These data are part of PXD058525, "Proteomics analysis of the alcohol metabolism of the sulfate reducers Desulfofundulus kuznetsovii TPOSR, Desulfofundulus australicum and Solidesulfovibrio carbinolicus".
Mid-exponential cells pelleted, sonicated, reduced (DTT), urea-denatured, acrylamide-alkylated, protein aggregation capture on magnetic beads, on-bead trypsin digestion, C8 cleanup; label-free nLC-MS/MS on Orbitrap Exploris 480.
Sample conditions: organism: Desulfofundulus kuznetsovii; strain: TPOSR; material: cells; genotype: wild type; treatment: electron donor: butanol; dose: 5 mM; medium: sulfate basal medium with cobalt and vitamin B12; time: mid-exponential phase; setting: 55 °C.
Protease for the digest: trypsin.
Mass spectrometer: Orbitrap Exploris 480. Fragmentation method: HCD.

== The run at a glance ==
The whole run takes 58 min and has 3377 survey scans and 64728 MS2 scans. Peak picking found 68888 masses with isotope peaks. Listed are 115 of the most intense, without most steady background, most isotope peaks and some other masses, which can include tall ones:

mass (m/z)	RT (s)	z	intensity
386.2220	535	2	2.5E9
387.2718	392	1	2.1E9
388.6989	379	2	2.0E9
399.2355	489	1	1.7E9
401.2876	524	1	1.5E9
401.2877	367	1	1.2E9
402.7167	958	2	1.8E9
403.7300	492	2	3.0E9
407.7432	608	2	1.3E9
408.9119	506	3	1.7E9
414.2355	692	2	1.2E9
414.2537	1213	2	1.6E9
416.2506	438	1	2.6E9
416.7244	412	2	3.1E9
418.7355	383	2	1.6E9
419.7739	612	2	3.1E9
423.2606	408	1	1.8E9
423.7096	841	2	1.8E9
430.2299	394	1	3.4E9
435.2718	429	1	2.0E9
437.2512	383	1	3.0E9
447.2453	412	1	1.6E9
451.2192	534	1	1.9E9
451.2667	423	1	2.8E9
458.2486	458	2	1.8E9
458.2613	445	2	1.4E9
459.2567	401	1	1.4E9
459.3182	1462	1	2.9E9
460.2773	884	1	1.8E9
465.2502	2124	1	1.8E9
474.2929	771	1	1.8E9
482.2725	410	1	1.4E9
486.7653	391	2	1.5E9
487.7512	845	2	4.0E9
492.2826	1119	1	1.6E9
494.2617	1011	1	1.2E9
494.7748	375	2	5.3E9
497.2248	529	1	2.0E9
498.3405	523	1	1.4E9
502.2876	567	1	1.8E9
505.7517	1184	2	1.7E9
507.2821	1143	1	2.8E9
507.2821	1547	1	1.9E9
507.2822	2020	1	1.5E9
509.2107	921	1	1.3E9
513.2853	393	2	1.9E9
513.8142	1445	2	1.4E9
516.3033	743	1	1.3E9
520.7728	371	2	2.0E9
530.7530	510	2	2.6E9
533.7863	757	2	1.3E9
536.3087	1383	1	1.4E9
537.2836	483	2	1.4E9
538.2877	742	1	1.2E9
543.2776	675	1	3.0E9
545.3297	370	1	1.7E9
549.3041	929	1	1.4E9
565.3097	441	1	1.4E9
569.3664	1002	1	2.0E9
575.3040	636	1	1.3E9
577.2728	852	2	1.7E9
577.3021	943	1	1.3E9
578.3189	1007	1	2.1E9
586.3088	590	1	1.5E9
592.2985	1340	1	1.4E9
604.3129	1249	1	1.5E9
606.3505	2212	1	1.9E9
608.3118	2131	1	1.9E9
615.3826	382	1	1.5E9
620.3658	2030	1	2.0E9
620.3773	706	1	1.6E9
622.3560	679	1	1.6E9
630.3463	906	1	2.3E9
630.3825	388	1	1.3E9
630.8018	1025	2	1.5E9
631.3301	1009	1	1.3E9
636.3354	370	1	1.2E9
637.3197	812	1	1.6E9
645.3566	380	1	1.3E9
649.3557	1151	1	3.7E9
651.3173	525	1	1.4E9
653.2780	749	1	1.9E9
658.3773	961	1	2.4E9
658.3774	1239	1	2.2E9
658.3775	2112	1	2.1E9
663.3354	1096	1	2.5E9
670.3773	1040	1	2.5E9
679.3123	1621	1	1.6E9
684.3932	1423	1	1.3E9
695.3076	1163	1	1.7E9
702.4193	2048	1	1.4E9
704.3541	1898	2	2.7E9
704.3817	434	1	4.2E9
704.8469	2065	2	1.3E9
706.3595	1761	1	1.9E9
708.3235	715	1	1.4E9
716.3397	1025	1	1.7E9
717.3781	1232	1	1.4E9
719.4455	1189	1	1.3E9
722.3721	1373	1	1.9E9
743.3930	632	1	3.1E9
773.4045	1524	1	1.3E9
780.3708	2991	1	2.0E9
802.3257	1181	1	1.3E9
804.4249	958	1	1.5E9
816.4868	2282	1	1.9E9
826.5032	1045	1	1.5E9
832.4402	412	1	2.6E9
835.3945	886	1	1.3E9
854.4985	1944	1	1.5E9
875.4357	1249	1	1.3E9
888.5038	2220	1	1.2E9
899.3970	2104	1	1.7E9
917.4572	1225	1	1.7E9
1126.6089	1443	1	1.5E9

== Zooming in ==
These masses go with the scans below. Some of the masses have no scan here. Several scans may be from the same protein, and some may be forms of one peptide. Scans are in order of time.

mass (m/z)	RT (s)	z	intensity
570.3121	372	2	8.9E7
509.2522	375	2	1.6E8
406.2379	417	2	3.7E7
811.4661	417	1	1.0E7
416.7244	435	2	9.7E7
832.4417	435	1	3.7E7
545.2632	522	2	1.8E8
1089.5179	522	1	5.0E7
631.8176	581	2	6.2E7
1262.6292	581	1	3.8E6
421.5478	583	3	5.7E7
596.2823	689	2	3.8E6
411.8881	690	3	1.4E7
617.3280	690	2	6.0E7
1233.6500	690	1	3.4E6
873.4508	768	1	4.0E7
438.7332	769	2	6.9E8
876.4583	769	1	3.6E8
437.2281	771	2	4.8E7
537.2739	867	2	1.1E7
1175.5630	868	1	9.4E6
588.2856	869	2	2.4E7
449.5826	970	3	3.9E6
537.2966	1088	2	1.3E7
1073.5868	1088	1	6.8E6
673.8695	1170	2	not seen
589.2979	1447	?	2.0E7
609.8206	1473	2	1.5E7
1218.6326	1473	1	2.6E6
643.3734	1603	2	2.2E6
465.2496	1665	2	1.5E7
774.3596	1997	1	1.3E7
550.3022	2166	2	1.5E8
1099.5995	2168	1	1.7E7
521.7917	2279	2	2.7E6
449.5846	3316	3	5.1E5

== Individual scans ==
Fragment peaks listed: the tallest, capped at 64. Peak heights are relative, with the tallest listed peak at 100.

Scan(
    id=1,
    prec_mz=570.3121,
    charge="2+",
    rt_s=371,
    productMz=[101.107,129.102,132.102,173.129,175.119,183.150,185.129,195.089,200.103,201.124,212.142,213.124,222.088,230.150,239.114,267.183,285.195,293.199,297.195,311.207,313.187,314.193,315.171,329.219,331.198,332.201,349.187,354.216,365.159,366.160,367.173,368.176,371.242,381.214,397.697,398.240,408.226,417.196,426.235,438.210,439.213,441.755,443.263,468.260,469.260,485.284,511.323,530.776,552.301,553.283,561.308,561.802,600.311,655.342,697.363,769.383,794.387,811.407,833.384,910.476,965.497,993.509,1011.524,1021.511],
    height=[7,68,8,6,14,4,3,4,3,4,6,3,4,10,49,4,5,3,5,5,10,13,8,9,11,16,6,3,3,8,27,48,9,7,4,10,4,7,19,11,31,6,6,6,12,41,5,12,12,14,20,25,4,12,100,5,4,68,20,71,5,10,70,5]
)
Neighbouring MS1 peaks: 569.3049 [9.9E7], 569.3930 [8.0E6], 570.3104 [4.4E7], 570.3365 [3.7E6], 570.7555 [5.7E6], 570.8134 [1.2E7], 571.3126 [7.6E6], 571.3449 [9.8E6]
Hits:
* KTVNPDNPVR | 99%
Peak identities: 101.107 -> a1 | 173.129 -> internal TV-CO | 175.119 -> y1 | 201.124 -> internal TV | 212.142 -> b2-H2O | 213.124 -> b2-NH3 | 230.150 -> b2 | 311.207 -> b3-H2O | 329.219 -> b3 | 349.187 -> y6(2+) | 354.216 -> y3-NH3 | 371.242 -> y3 | 397.697 -> y7-NH3(2+) | 426.235 -> b4-NH3 | 443.263 -> b4 | 468.260 -> y4-NH3 | 485.284 -> y4 | 561.308 -> prec-H2O(2+) | 561.802 -> prec-NH3(2+) | 600.311 -> y5 | 655.342 -> b6 | 697.363 -> y6 | 769.383 -> b7 | 794.387 -> y7-NH3 | 811.407 -> y7 | 910.476 -> y8 | 965.497 -> b9 | 993.509 -> y9-H2O | 1011.524 -> y9

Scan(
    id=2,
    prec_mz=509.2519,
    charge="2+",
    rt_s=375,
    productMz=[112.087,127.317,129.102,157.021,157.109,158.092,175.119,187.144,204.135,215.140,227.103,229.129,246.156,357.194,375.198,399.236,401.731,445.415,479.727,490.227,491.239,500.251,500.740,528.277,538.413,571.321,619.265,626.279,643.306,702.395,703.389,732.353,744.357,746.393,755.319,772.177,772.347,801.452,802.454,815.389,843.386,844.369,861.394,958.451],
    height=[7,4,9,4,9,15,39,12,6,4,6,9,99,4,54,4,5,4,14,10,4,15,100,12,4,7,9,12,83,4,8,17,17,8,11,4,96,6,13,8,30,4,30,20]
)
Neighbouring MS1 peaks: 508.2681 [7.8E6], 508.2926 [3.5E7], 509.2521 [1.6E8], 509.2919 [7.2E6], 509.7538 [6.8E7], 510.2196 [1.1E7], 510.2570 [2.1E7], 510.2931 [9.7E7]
Hits:
* RELEDEAR | 99%
Peak identities: 112.087 -> immonium R-NH3 | 157.109 -> y1-H2O | 158.092 -> y1-NH3 | 175.119 -> y1 | 229.129 -> y2-NH3 | 246.156 -> y2 | 375.198 -> y3 | 399.236 -> b3 | 490.227 -> y4 | 500.251 -> prec-H2O(2+) | 500.740 -> prec-NH3(2+) | 528.277 -> b4 | 619.265 -> y5 | 626.279 -> b5-NH3 | 643.306 -> b5 | 732.353 -> y6 | 744.357 -> a6 | 755.319 -> b6-NH3 | 772.347 -> b6 | 815.389 -> a7 | 843.386 -> b7 | 844.369 -> y7-NH3 | 861.394 -> y7

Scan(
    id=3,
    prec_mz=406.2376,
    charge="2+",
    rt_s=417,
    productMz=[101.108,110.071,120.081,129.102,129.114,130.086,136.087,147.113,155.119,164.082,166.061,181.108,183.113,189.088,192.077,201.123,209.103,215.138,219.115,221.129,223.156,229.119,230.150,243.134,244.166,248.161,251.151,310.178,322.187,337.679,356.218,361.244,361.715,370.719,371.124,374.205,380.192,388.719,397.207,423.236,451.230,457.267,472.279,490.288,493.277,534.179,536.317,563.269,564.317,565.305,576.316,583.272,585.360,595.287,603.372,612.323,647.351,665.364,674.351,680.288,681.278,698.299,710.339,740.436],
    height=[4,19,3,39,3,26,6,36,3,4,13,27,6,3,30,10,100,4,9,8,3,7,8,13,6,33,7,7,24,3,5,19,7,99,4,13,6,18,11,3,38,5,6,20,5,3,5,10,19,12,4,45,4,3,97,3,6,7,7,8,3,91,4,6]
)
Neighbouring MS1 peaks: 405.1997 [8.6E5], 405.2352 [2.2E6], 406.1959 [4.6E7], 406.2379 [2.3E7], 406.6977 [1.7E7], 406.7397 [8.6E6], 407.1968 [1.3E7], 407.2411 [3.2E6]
Hits:
* AHLEITK | 99%
Peak identities: 101.108 -> immonium K | 110.071 -> immonium H | 129.102 -> y1-H2O | 130.086 -> y1-NH3 | 147.113 -> y1 | 181.108 -> a2 | 209.103 -> b2 | 215.138 -> internal IT | 223.156 -> internal HL-CO | 230.150 -> y2-H2O | 243.134 -> internal LE | 248.161 -> y2 | 251.151 -> internal HL | 322.187 -> b3 | 356.218 -> internal LEI | 361.244 -> y3 | 361.715 -> y6-H2O(2+) | 370.719 -> y6(2+) | 380.192 -> internal HLE | 423.236 -> a4 | 451.230 -> b4 | 457.267 -> internal LEIT | 472.279 -> y4-H2O | 490.288 -> y4 | 493.277 -> internal HLEI | 536.317 -> a5 | 564.317 -> b5 | 585.360 -> y5-H2O | 603.372 -> y5 | 647.351 -> b6-H2O | 665.364 -> b6 | 740.436 -> y6

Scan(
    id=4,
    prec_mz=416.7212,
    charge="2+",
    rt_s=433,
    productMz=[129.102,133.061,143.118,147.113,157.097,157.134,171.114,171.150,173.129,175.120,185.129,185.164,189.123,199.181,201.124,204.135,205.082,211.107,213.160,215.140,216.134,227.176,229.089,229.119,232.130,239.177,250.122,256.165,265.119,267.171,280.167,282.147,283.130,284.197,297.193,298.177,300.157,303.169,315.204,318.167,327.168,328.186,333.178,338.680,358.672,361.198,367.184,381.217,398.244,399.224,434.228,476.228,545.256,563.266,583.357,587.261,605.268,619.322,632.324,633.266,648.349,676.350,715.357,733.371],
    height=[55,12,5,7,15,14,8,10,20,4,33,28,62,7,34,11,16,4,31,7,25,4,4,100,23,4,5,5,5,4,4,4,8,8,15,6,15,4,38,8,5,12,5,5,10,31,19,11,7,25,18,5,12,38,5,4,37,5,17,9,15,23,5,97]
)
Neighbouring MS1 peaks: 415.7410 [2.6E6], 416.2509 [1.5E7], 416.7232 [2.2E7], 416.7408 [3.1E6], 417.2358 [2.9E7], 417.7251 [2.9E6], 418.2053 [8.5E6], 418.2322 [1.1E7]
Hits:
* VGIETEGK | 90%
Peak identities: 129.102 -> a2 | 147.113 -> y1 | 157.097 -> b2 | 204.135 -> y2 | 282.147 -> internal GIE-H2O | 300.157 -> internal GIE | 333.178 -> y3 | 338.680 -> y6(2+) | 358.672 -> y7-NH3(2+) | 381.217 -> b4-H2O | 399.224 -> b4 | 434.228 -> y4 | 545.256 -> y5-H2O | 563.266 -> y5 | 676.350 -> y6 | 715.357 -> y7-H2O | 733.371 -> y7

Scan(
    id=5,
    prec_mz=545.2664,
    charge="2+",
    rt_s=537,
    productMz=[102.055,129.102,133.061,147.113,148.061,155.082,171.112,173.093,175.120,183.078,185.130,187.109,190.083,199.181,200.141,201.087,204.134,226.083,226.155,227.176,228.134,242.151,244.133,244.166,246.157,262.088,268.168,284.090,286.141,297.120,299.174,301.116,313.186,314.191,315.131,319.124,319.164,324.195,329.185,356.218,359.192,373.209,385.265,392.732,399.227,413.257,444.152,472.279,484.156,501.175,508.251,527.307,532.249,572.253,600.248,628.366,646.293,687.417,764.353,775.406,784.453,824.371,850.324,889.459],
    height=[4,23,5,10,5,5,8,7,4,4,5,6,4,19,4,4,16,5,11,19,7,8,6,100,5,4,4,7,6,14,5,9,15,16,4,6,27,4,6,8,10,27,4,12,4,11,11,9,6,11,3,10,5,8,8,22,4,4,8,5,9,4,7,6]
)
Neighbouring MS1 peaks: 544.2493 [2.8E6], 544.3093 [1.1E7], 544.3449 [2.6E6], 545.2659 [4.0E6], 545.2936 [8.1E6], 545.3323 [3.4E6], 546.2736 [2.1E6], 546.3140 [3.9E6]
Hits:
* EANM(ox)GVLDPK | 99%
Peak identities: 102.055 -> a1 | 129.102 -> y1-H2O | 147.113 -> y1 | 173.093 -> a2 | 183.078 -> b2-H2O | 201.087 -> b2 | 226.155 -> y2-H2O | 244.166 -> y2 | 297.120 -> b3-H2O | 315.131 -> b3 | 359.192 -> y3 | 444.152 -> b4-H2O | 472.279 -> y4 | 501.175 -> b5-H2O | 600.248 -> b6-H2O | 628.366 -> y6 | 775.406 -> y7 | 889.459 -> y8

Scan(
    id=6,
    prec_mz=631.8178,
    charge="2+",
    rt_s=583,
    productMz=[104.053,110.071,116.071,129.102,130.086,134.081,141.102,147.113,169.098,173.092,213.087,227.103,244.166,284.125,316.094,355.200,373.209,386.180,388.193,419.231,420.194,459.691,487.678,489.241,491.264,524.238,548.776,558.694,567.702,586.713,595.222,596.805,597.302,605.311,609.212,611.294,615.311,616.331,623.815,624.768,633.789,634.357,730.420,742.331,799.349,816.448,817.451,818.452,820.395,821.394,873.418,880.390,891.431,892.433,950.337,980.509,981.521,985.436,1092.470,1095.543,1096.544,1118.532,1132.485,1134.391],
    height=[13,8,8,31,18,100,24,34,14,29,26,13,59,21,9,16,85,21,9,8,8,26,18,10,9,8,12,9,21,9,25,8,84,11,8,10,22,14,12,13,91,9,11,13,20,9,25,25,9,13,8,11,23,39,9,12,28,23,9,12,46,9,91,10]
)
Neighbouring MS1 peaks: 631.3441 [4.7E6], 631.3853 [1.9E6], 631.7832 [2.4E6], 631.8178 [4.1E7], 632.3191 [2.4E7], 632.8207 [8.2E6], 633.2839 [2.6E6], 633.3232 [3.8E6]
Hits:
* APDYSIKDPEK | 99%
Peak identities: 129.102 -> y1-H2O | 130.086 -> y1-NH3 | 141.102 -> a2 | 147.113 -> y1 | 169.098 -> b2 | 284.125 -> b3 | 355.200 -> y3-H2O | 373.209 -> y3 | 616.331 -> y5 | 816.448 -> y7

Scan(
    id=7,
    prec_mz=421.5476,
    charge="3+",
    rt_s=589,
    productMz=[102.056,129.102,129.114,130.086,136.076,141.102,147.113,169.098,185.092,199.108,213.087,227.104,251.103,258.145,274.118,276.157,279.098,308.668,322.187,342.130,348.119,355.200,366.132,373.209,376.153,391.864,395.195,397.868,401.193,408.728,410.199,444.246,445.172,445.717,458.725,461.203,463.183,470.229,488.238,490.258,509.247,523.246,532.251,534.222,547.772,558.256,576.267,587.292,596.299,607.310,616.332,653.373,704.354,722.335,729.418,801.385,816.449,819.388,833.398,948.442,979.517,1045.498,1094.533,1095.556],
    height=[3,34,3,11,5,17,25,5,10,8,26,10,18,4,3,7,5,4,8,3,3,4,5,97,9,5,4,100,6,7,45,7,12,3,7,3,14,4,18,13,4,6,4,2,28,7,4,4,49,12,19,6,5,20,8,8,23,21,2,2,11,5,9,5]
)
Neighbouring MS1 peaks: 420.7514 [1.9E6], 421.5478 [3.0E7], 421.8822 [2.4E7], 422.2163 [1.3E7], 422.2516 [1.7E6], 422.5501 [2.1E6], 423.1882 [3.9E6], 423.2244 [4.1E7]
Same neutral mass as scan 6, in a different charge state and at about the same time. Recurring here: scan 6's b2, y1, y3, y5 and y7.
Hits:
* APDYSIKDPEK | 99%
Peak identities: 102.056 -> immonium E | 129.102 -> y1-H2O | 130.086 -> y1-NH3 | 136.076 -> immonium Y | 141.102 -> a2 | 147.113 -> y1 | 169.098 -> b2 | 185.092 -> internal PD-CO | 199.108 -> internal PE-CO | 213.087 -> internal PD | 227.104 -> internal PE | 251.103 -> internal YS | 258.145 -> y2-H2O | 276.157 -> y2 | 279.098 -> internal DY | 308.668 -> y5(2+) | 342.130 -> internal DPE | 348.119 -> internal DYS-H2O | 355.200 -> y3-H2O | 366.132 -> internal DYS | 373.209 -> y3 | 376.153 -> internal PDY | 397.868 -> y10(3+) | 408.728 -> y7(2+) | 444.246 -> internal SIKD | 445.717 -> b8(2+) | 463.183 -> internal PDYS | 470.229 -> y4-H2O | 488.238 -> y4 | 490.258 -> y8(2+) | 534.222 -> b5 | 547.772 -> y9(2+) | 576.267 -> internal PDYSI | 587.292 -> y10-H2O(2+) | 596.299 -> y10(2+) | 616.332 -> y5 | 729.418 -> y6 | 816.449 -> y7 | 979.517 -> y8 | 1094.533 -> y9

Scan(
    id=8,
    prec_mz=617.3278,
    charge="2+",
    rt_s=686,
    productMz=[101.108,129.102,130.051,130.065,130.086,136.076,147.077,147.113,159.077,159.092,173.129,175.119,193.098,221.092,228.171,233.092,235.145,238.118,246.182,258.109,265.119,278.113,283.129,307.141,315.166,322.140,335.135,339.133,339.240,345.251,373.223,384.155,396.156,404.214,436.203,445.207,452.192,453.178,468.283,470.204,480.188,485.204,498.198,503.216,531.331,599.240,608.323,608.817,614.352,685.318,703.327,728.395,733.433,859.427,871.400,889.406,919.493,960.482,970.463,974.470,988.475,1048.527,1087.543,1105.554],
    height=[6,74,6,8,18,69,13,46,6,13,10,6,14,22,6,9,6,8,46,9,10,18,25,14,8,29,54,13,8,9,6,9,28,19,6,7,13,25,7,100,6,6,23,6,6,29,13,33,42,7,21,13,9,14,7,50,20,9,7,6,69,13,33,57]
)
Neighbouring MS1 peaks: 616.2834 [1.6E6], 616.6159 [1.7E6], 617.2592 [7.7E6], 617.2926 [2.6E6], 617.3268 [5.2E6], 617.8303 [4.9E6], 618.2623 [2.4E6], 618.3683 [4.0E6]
Hits:
* KGEGETTWVVK | 99%
Peak identities: 101.108 -> a1 | 129.102 -> y1-H2O | 130.086 -> y1-NH3 | 147.113 -> y1 | 159.092 -> immonium W | 228.171 -> y2-H2O | 246.182 -> y2 | 315.166 -> b3 | 345.251 -> y3 | 436.203 -> b8-H2O(2+) | 445.207 -> b8(2+) | 531.331 -> y4 | 608.323 -> prec-H2O(2+) | 608.817 -> prec-NH3(2+) | 685.318 -> b7-H2O | 703.327 -> b7 | 871.400 -> b8-H2O | 889.406 -> b8 | 919.493 -> y8 | 960.482 -> a9 | 970.463 -> b9-H2O | 988.475 -> b9 | 1048.527 -> y9 | 1087.543 -> b10 | 1105.554 -> y10

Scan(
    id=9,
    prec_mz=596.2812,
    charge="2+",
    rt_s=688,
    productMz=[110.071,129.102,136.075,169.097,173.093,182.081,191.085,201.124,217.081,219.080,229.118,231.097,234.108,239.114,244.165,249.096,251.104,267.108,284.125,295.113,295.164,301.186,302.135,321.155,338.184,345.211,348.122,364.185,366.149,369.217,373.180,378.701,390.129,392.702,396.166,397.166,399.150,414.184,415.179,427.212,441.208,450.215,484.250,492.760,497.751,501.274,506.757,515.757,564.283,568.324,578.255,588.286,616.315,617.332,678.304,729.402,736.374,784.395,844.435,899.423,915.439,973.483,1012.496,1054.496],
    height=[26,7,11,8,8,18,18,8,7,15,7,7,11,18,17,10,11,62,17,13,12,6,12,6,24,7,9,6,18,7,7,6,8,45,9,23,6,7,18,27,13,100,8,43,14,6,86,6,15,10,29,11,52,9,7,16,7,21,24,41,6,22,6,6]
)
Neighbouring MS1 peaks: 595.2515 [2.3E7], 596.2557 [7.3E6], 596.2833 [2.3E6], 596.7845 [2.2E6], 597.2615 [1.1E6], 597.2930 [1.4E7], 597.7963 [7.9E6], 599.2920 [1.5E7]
Hits:
* M(ox)AEDLGVDTPK | 60%
* other | 40%
Peak identities: 129.102 -> y1-H2O | 191.085 -> a2 | 219.080 -> b2 | 244.165 -> y2 | 284.125 -> b3-CH4SO | 345.211 -> y3 | 348.122 -> b3 | 399.150 -> b4-CH4SO | 564.283 -> prec-CH4SO(2+) | 729.402 -> y7 | 844.435 -> y8 | 973.483 -> y9

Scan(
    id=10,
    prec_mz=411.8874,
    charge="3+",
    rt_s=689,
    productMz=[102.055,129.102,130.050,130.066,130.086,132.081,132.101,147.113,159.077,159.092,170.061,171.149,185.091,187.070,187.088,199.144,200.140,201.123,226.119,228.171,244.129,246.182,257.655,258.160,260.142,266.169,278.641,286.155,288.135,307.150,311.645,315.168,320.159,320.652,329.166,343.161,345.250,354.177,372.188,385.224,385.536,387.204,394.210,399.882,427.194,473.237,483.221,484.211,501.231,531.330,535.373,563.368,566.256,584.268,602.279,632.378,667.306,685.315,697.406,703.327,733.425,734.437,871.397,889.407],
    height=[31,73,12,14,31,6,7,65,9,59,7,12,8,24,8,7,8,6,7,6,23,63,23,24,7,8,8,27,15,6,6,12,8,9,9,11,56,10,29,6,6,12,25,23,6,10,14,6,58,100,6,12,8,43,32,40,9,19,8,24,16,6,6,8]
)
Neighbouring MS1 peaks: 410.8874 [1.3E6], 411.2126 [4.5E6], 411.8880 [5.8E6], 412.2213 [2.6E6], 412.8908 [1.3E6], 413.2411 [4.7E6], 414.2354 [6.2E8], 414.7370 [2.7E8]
Same neutral mass as scan 8, in a different charge state and at about the same time. Shared peaks include that scan's b3, b7, b8, y1, y2, y3 and y4.
Hits:
* KGEGETTWVVK | 99%
Peak identities: 102.055 -> immonium E | 129.102 -> y1-H2O | 130.086 -> y1-NH3 | 147.113 -> y1 | 159.077 -> internal GE-CO | 159.092 -> immonium W | 171.149 -> internal VV-CO | 187.070 -> internal GE | 199.144 -> internal VV | 228.171 -> y2-H2O | 246.182 -> y2 | 257.655 -> y4-NH3(2+) | 258.160 -> internal WV-CO | 260.142 -> internal TW-CO | 266.169 -> y4(2+) | 286.155 -> internal WV | 288.135 -> internal TW | 315.168 -> b3 | 343.161 -> b7-H2O(2+) | 345.250 -> y3 | 354.177 -> b4-H2O | 372.188 -> b4 | 385.224 -> internal WVV | 387.204 -> internal TWV | 473.237 -> a5 | 483.221 -> b5-H2O | 501.231 -> b5 | 531.330 -> y4 | 584.268 -> b6-H2O | 602.279 -> b6 | 632.378 -> y5 | 685.315 -> b7-H2O | 703.327 -> b7 | 733.425 -> y6 | 871.397 -> b8-H2O | 889.407 -> b8

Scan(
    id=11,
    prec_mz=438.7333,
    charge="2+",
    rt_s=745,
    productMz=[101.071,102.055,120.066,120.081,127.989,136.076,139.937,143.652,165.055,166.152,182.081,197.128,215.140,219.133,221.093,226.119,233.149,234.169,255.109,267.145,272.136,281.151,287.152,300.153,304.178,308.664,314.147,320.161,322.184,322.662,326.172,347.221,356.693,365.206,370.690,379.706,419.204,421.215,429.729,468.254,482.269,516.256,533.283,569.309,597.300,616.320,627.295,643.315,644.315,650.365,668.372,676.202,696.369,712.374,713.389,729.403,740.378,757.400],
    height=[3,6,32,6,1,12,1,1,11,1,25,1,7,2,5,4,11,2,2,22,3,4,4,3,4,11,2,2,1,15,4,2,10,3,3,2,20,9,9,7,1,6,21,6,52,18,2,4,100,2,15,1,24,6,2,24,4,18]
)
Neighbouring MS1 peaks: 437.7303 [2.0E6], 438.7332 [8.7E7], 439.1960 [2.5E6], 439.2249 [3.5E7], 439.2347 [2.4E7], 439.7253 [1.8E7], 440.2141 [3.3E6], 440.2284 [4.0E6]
Hits:
* FRDPQLT | 99%
Peak identities: 101.071 -> immonium Q | 102.055 -> y1-H2O | 120.066 -> y1 | 120.081 -> immonium F | 215.140 -> y2-H2O | 226.119 -> internal PQ | 233.149 -> y2 | 272.136 -> internal RD | 287.152 -> b2-NH3 | 304.178 -> b2 | 314.147 -> b5-NH3(2+) | 322.662 -> b5(2+) | 370.690 -> b6-NH3(2+) | 419.204 -> b3 | 429.729 -> prec-H2O(2+) | 516.256 -> b4 | 616.320 -> a5 | 627.295 -> b5-NH3 | 644.315 -> b5 | 729.403 -> a6 | 740.378 -> b6-NH3 | 757.400 -> b6

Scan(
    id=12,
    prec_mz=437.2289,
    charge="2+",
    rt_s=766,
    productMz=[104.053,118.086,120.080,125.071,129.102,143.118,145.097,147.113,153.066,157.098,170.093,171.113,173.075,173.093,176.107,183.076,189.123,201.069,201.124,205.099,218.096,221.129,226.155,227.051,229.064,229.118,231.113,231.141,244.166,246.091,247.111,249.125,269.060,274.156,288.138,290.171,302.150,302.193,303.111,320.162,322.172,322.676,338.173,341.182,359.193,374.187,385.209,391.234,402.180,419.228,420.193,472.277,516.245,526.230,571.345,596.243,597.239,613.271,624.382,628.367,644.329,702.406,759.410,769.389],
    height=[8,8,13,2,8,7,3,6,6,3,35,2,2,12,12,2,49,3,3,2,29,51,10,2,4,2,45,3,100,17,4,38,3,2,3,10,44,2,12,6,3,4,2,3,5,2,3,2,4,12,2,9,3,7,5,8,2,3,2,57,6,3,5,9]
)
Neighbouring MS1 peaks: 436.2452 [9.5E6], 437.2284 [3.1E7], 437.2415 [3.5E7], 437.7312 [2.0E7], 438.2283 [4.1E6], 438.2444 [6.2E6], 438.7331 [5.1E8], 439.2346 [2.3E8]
Against scan 5, the neutral mass is about 216.07 Da lighter. The peaks in common include scan 5's y1, y2, y3, y4 and y6.
Hits:
* NMGVLDPK | 99%
Peak identities: 104.053 -> immonium M | 129.102 -> y1-H2O | 147.113 -> y1 | 218.096 -> a2 | 226.155 -> y2-H2O | 229.064 -> b2-NH3 | 244.166 -> y2 | 246.091 -> b2 | 288.138 -> internal MGV | 303.111 -> b3 | 341.182 -> y3-H2O | 359.193 -> y3 | 374.187 -> a4 | 385.209 -> internal GVLD | 402.180 -> b4 | 472.277 -> y4 | 571.345 -> y5 | 613.271 -> b6-NH3 | 628.367 -> y6 | 759.410 -> y7

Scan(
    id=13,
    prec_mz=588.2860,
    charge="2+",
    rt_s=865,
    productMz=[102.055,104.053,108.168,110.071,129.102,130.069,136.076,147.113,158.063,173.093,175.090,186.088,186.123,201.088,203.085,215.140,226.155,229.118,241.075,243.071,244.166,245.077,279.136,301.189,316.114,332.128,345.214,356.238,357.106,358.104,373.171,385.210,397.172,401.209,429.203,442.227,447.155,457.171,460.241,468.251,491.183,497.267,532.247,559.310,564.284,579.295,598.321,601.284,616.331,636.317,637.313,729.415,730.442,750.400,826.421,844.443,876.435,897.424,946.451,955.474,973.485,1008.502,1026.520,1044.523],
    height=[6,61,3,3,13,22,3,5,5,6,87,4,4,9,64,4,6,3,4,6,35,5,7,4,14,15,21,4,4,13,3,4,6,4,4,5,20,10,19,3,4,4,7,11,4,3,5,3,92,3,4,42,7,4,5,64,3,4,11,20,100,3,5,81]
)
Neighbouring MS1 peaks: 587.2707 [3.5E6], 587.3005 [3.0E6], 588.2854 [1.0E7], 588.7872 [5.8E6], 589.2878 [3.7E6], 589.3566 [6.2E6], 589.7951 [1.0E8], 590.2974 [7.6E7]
Hits:
* MAEDLGVDTPK | 99%
Peak identities: 102.055 -> immonium E | 104.053 -> immonium M | 129.102 -> y1-H2O | 147.113 -> y1 | 173.093 -> internal AE-CO | 175.090 -> a2 | 201.088 -> internal AE | 203.085 -> b2 | 226.155 -> y2-H2O | 229.118 -> internal DL | 244.166 -> y2 | 245.077 -> internal ED | 316.114 -> internal AED | 332.128 -> b3 | 345.214 -> y3 | 373.171 -> internal GVDT | 385.210 -> internal DLGV | 442.227 -> y4-H2O | 447.155 -> b4 | 460.241 -> y4 | 559.310 -> y5 | 598.321 -> y6-H2O | 616.331 -> y6 | 729.415 -> y7 | 844.443 -> y8 | 955.474 -> y9-H2O | 973.485 -> y9 | 1026.520 -> y10-H2O | 1044.523 -> y10

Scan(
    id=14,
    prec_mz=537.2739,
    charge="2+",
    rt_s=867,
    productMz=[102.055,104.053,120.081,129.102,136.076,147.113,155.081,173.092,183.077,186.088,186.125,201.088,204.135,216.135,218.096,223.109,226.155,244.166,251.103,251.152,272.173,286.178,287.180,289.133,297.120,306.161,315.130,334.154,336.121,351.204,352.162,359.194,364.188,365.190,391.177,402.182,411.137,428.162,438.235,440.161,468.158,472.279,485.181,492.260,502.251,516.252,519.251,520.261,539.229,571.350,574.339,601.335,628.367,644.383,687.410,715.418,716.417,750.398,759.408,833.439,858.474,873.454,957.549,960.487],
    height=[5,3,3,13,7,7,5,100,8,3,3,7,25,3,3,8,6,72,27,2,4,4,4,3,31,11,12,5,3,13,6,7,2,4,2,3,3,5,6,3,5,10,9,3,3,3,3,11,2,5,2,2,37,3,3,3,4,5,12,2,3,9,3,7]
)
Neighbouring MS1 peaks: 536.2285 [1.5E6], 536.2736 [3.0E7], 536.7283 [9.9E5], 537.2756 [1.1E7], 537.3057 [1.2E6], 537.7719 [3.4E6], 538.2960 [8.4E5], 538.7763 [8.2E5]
Against scan 5, the neutral mass is about 15.98 Da lighter. Shared peaks include that scan's b2, b3, y1, y2, y3, y4 and y6. Moved by the same mass: scan 5's y7 to 759.408.
Hits:
* EANMGVLDPK | 90%
Peak identities: 102.055 -> a1 | 104.053 -> immonium M | 129.102 -> y1-H2O | 147.113 -> y1 | 173.092 -> a2 | 183.077 -> b2-H2O | 186.088 -> internal AN | 201.088 -> b2 | 226.155 -> y2-H2O | 244.166 -> y2 | 286.178 -> y5(2+) | 297.120 -> b3-H2O | 315.130 -> b3 | 359.194 -> y3 | 402.182 -> internal NMGV | 428.162 -> b4-H2O | 472.279 -> y4 | 485.181 -> b5-H2O | 571.350 -> y5 | 628.367 -> y6 | 759.408 -> y7 | 873.454 -> y8

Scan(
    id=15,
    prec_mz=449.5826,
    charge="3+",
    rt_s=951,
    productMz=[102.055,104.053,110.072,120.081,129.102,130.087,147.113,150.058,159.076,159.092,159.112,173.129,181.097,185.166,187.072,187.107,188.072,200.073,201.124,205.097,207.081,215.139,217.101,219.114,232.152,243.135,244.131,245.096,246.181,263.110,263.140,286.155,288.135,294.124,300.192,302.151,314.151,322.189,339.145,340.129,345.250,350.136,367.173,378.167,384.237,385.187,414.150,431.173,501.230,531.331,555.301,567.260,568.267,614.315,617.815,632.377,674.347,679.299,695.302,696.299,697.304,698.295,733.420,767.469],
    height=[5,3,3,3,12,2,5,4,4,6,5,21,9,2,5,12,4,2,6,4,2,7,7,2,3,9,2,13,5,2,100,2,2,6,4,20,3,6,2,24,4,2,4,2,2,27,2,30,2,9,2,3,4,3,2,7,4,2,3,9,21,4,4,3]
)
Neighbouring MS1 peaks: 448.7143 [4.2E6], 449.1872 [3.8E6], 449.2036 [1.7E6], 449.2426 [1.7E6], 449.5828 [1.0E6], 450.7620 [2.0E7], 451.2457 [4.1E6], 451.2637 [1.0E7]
Against scan 8, the neutral mass is about 113.08 Da heavier. Recurring here: that scan's y1, y2, y3 and y4.
Hits:
* LKGEGETTWVVK | 99%
Peak identities: 102.055 -> immonium E | 129.102 -> y1-H2O | 130.087 -> y1-NH3 | 147.113 -> y1 | 159.092 -> immonium W | 173.129 -> y3(2+) | 246.181 -> y2 | 345.250 -> y3 | 531.331 -> y4 | 614.315 -> b6 | 632.377 -> y5 | 733.420 -> y6

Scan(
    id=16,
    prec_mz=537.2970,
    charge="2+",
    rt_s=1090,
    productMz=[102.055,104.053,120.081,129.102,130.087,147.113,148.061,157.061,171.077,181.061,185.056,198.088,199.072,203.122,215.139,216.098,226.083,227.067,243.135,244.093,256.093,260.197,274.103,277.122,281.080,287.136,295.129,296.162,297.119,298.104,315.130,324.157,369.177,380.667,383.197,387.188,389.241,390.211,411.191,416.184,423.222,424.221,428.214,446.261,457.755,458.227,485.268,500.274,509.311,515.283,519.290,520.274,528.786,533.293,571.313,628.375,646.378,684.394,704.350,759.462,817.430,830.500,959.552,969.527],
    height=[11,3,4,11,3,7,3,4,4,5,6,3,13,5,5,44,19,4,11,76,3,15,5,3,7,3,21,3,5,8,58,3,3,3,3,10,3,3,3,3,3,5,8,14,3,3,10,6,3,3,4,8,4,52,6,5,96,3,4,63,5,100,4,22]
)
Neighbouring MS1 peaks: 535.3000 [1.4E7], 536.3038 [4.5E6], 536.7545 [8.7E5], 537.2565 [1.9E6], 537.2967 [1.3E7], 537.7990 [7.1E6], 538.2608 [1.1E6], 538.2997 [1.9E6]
Hits:
* NEAILSGELK | 99%
Peak identities: 102.055 -> immonium E | 129.102 -> y1-H2O | 130.087 -> y1-NH3 | 147.113 -> y1 | 215.139 -> internal EL-CO | 216.098 -> a2 | 226.083 -> b2-H2O | 227.067 -> b2-NH3 | 243.135 -> internal EL | 244.093 -> b2 | 256.093 -> internal SGE-H2O | 260.197 -> y2 | 274.103 -> internal SGE | 287.136 -> a3 | 297.119 -> b3-H2O | 298.104 -> b3-NH3 | 315.130 -> b3 | 387.188 -> internal LSGE | 389.241 -> y3 | 411.191 -> b4-NH3 | 428.214 -> b4 | 446.261 -> y4 | 515.283 -> y5-H2O | 528.786 -> prec-NH3(2+) | 533.293 -> y5 | 646.378 -> y6 | 759.462 -> y7 | 830.500 -> y8

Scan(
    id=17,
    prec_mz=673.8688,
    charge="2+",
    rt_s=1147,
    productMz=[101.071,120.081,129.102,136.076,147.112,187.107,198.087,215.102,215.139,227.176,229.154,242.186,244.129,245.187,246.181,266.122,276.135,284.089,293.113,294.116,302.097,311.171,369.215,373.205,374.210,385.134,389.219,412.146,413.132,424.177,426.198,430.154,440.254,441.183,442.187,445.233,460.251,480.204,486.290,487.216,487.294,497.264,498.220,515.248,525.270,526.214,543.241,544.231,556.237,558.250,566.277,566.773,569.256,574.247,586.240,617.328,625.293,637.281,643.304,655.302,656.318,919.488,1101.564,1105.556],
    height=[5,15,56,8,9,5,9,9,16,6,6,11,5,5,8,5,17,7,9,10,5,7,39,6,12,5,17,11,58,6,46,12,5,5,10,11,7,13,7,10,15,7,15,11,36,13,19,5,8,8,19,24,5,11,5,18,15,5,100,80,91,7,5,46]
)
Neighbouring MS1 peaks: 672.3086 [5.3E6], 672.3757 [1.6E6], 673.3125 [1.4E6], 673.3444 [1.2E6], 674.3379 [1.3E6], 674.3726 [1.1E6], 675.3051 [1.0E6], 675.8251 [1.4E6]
Compared with scan 8, the neutral mass is about 113.08 Da heavier. Recurring here: scan 8's y1, y2, y8 and y10. Moved by the same mass: that scan's b9 to 1101.564 (b10 here).
Hits:
* LKGEGETTWVVK | 90%
Peak identities: 129.102 -> y1-H2O | 147.112 -> y1 | 229.154 -> y2-NH3 | 242.186 -> b2 | 246.181 -> y2 | 460.251 -> y8(2+) | 617.328 -> y11(2+) | 919.488 -> y8 | 1101.564 -> b10 | 1105.556 -> y10

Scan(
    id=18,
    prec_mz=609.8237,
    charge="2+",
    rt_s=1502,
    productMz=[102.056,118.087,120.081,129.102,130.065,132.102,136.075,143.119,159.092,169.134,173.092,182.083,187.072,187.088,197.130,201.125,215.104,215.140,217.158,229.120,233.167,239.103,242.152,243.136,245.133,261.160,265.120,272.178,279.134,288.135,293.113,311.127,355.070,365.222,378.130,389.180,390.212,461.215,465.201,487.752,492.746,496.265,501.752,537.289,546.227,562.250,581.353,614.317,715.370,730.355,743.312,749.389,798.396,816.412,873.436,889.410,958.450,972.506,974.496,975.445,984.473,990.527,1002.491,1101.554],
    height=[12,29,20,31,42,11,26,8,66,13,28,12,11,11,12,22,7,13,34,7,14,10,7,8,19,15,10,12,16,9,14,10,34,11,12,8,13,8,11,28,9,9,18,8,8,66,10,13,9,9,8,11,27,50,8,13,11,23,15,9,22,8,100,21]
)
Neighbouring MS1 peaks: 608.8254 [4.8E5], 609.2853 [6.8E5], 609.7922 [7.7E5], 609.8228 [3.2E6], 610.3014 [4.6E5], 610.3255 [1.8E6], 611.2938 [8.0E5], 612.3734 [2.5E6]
Compared with scan 15, this peptide measures about 128.09 Da lighter. Recurring here: that scan's b6. Moved by the same mass: scan 15's y2 to 118.087 (y1 here), y3 to 217.158 (y2 here).
Hits:
* LKGEGETTWVV | 99%
Peak identities: 102.056 -> immonium E | 118.087 -> y1 | 159.092 -> immonium W | 217.158 -> y2 | 243.136 -> b5(2+) | 389.180 -> internal TTW | 492.746 -> b9-H2O(2+) | 501.752 -> b9(2+) | 614.317 -> b6 | 715.370 -> b7 | 798.396 -> b8-H2O | 816.412 -> b8 | 974.496 -> a9 | 984.473 -> b9-H2O | 1002.491 -> b9 | 1101.554 -> b10

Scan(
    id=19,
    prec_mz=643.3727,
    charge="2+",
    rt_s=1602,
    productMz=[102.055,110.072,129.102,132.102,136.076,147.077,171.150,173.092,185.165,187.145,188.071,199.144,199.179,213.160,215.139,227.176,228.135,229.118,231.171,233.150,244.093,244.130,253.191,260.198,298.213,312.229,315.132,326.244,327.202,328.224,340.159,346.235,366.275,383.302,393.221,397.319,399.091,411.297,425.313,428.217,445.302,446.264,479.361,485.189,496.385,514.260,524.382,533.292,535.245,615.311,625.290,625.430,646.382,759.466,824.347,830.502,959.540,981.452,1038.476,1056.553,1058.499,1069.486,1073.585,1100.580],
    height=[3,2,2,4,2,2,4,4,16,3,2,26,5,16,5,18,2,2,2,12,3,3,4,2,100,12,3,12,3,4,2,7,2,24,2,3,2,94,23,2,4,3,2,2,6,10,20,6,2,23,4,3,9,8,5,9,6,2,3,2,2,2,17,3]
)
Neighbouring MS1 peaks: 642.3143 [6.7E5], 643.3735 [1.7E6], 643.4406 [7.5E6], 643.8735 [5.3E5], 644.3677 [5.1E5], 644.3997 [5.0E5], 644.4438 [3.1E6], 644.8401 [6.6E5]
Compared with scan 16, the neutral mass is about 212.15 Da heavier. Shared peaks include that scan's y2, y4, y5, y6, y7 and y8.
Hits:
* VLNEAILSGELK | 99%
Peak identities: 102.055 -> immonium E | 129.102 -> y1-H2O | 185.165 -> a2 | 213.160 -> b2 | 260.198 -> y2 | 327.202 -> b3 | 446.264 -> y4 | 533.292 -> y5 | 646.382 -> y6 | 759.466 -> y7 | 830.502 -> y8 | 959.540 -> y9 | 1056.553 -> y10-NH3 | 1073.585 -> y10

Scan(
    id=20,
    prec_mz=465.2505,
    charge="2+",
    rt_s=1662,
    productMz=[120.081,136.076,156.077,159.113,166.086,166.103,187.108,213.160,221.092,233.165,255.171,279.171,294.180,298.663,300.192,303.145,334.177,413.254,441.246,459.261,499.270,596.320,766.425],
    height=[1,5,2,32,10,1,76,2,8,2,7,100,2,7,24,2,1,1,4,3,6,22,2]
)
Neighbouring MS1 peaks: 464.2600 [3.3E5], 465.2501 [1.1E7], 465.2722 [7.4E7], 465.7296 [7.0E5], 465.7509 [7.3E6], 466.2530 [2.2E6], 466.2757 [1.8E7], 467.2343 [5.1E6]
Hits:
* YGLPPVFH | 99%
Peak identities: 120.081 -> immonium F | 136.076 -> immonium Y | 156.077 -> y1 | 221.092 -> b2 | 298.663 -> y5(2+) | 303.145 -> y2 | 334.177 -> b3 | 499.270 -> y4 | 596.320 -> y5 | 766.425 -> y7

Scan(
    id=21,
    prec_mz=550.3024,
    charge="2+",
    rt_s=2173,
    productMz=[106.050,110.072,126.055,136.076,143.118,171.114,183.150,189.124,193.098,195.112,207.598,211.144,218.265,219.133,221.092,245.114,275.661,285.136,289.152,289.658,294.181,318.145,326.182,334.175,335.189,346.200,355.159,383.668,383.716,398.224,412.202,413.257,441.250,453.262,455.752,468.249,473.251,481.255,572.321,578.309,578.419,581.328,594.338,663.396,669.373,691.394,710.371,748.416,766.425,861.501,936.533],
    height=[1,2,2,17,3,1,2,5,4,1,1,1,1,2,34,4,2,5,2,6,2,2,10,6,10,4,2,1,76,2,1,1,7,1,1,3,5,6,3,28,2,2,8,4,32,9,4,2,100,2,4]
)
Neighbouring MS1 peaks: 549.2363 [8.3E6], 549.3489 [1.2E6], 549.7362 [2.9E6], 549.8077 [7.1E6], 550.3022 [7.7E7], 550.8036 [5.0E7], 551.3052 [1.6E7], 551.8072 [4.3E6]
Relative to scan 20, the neutral mass is about 170.10 Da heavier. Shared peaks include scan 20's b2 and b3. Shifted by that mass, divided by the ion's charge: that scan's y1 to 326.182 (y3 here), y2 to 473.251 (y4 here), y4 to 669.373 (y6 here), y5 to 766.425 (y7 here), y5(2+) to 383.716 (y7(2+) here).
Hits:
* YGLPPVFHIG | 99%
Peak identities: 110.072 -> immonium H | 136.076 -> immonium Y | 171.114 -> y2-H2O | 183.150 -> internal LP-CO | 189.124 -> y2 | 193.098 -> a2 | 195.112 -> internal PP | 211.144 -> internal LP | 221.092 -> b2 | 285.136 -> internal FH | 294.181 -> internal PPV | 326.182 -> y3 | 334.175 -> b3 | 335.189 -> y6(2+) | 383.716 -> y7(2+) | 441.250 -> internal PPVF | 473.251 -> y4 | 481.255 -> internal PVFH | 572.321 -> y5 | 578.309 -> internal PPVFH | 594.338 -> internal PVFHI | 669.373 -> y6 | 691.394 -> internal PPVFHI | 766.425 -> y7 | 936.533 -> y9

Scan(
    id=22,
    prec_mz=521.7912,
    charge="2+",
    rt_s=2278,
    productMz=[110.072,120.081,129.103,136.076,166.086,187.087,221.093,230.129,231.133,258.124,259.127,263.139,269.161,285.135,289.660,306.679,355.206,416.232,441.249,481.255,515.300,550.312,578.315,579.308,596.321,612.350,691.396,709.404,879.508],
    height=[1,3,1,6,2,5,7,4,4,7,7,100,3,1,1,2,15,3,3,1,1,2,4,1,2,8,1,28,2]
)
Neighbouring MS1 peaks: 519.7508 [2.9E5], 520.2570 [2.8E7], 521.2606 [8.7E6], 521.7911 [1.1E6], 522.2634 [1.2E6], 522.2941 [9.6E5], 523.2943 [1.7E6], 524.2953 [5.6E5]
Relative to scan 21, this peptide measures about 57.02 Da lighter. Recurring here: scan 21's b2. Shifted by that mass, divided by the ion's charge: scan 21's y3 to 269.161 (y2 here), y4 to 416.232 (y3 here), y5 to 515.300 (y4 here), y6 to 612.350 (y5 here), y6(2+) to 306.679 (y5(2+) here).
Hits:
* YGLPPVFHI | 99%
Peak identities: 110.072 -> immonium H | 120.081 -> immonium F | 136.076 -> immonium Y | 221.093 -> b2 | 269.161 -> y2 | 306.679 -> y5(2+) | 355.206 -> y6(2+) | 416.232 -> y3 | 441.249 -> internal PPVF | 481.255 -> internal PVFH | 515.300 -> y4 | 612.350 -> y5 | 709.404 -> y6 | 879.508 -> y8

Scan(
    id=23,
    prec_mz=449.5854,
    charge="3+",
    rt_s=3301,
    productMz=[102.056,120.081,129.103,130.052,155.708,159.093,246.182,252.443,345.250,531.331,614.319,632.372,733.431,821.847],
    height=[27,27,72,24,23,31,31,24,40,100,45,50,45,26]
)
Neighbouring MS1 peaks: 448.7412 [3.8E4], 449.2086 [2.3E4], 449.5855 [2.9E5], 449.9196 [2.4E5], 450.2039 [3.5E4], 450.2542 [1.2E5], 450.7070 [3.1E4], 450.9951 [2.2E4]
Same precursor as scan 15, but 39 min later. Shared peaks include that scan's b6, y2, y3, y4, y5 and y6.
Hits:
* LKGEGETTWVVK | 90%
Peak identities: 102.056 -> immonium E | 129.103 -> y1-H2O | 159.093 -> immonium W | 246.182 -> y2 | 345.250 -> y3 | 531.331 -> y4 | 614.319 -> b6 | 632.372 -> y5 | 733.431 -> y6

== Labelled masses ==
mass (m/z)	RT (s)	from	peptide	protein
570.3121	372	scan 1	KTVNPDNPVR	Carbon monoxide dehydrogenase (A0A1M6DNC7)
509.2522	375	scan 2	RELEDEAR	Carbon monoxide dehydrogenase (A0A1M6DNC7)
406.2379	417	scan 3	AHLEITK	Carbon monoxide dehydrogenase (A0A1M6DNC7)
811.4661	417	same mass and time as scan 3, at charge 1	AHLEITK	Carbon monoxide dehydrogenase (A0A1M6DNC7)
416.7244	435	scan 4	VGIETEGK	Carbon monoxide dehydrogenase (A0A1M6DNC7)
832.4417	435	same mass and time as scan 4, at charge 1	VGIETEGK	Carbon monoxide dehydrogenase (A0A1M6DNC7)
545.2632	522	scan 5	EANM(ox)GVLDPK	Carbon monoxide dehydrogenase (A0A1M6DNC7)
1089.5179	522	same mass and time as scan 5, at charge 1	EANM(ox)GVLDPK	Carbon monoxide dehydrogenase (A0A1M6DNC7)
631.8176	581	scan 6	APDYSIKDPEK	Carbon monoxide dehydrogenase (A0A1M6DNC7)
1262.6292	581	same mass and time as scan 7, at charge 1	APDYSIKDPEK	Carbon monoxide dehydrogenase (A0A1M6DNC7)
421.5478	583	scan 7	APDYSIKDPEK	Carbon monoxide dehydrogenase (A0A1M6DNC7)
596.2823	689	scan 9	M(ox)AEDLGVDTPK (uncertain)	Carbon monoxide dehydrogenase (A0A1M6DNC7), if the peptide is right
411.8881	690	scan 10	KGEGETTWVVK	a variant or close relative of Carbon monoxide dehydrogenase (A0A1M6DNC7)
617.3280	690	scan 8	KGEGETTWVVK	a variant or close relative of Carbon monoxide dehydrogenase (A0A1M6DNC7)
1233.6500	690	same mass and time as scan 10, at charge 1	KGEGETTWVVK	a variant or close relative of Carbon monoxide dehydrogenase (A0A1M6DNC7)
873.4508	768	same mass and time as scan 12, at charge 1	NMGVLDPK	Carbon monoxide dehydrogenase (A0A1M6DNC7)
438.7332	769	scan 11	FRDPQLT	Carbon monoxide dehydrogenase (A0A1M6DNC7)
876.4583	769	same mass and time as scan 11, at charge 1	FRDPQLT	Carbon monoxide dehydrogenase (A0A1M6DNC7)
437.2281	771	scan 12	NMGVLDPK	Carbon monoxide dehydrogenase (A0A1M6DNC7)
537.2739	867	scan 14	EANMGVLDPK	Carbon monoxide dehydrogenase (A0A1M6DNC7)
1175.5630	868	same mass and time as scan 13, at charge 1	MAEDLGVDTPK	Carbon monoxide dehydrogenase (A0A1M6DNC7)
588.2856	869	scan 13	MAEDLGVDTPK	Carbon monoxide dehydrogenase (A0A1M6DNC7)
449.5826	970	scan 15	LKGEGETTWVVK	a variant or close relative of Carbon monoxide dehydrogenase (A0A1M6DNC7)
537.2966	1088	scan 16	NEAILSGELK	Carbon monoxide dehydrogenase (A0A1M6DNC7)
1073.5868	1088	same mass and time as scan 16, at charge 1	NEAILSGELK	Carbon monoxide dehydrogenase (A0A1M6DNC7)
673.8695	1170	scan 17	LKGEGETTWVVK	a variant or close relative of Carbon monoxide dehydrogenase (A0A1M6DNC7)
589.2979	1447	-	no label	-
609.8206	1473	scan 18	LKGEGETTWVV	a variant or close relative of Carbon monoxide dehydrogenase (A0A1M6DNC7)
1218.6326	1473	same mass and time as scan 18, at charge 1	LKGEGETTWVV	a variant or close relative of Carbon monoxide dehydrogenase (A0A1M6DNC7)
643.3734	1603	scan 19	VLNEAILSGELK	Carbon monoxide dehydrogenase (A0A1M6DNC7)
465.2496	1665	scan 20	YGLPPVFH	Carbon monoxide dehydrogenase (A0A1M6DNC7)
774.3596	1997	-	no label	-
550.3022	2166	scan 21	YGLPPVFHIG	Carbon monoxide dehydrogenase (A0A1M6DNC7)
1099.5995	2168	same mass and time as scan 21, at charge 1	YGLPPVFHIG	Carbon monoxide dehydrogenase (A0A1M6DNC7)
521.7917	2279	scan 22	YGLPPVFHI	Carbon monoxide dehydrogenase (A0A1M6DNC7)
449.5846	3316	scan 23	LKGEGETTWVVK	a variant or close relative of Carbon monoxide dehydrogenase (A0A1M6DNC7)

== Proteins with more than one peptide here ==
- Scans 1, 2, 3, 4, 5, 6, 7, 8, 10, 11, 12, 13, 14, 15, 16, 17, 18, 19, 20, 21, 22 and 23: 17 peptides of Carbon monoxide dehydrogenase (SAMN02745219_00981, A0A1M6DNC7, Desulfofundulus thermosubterraneus) or of its close relatives. Scan 9 may belong here too.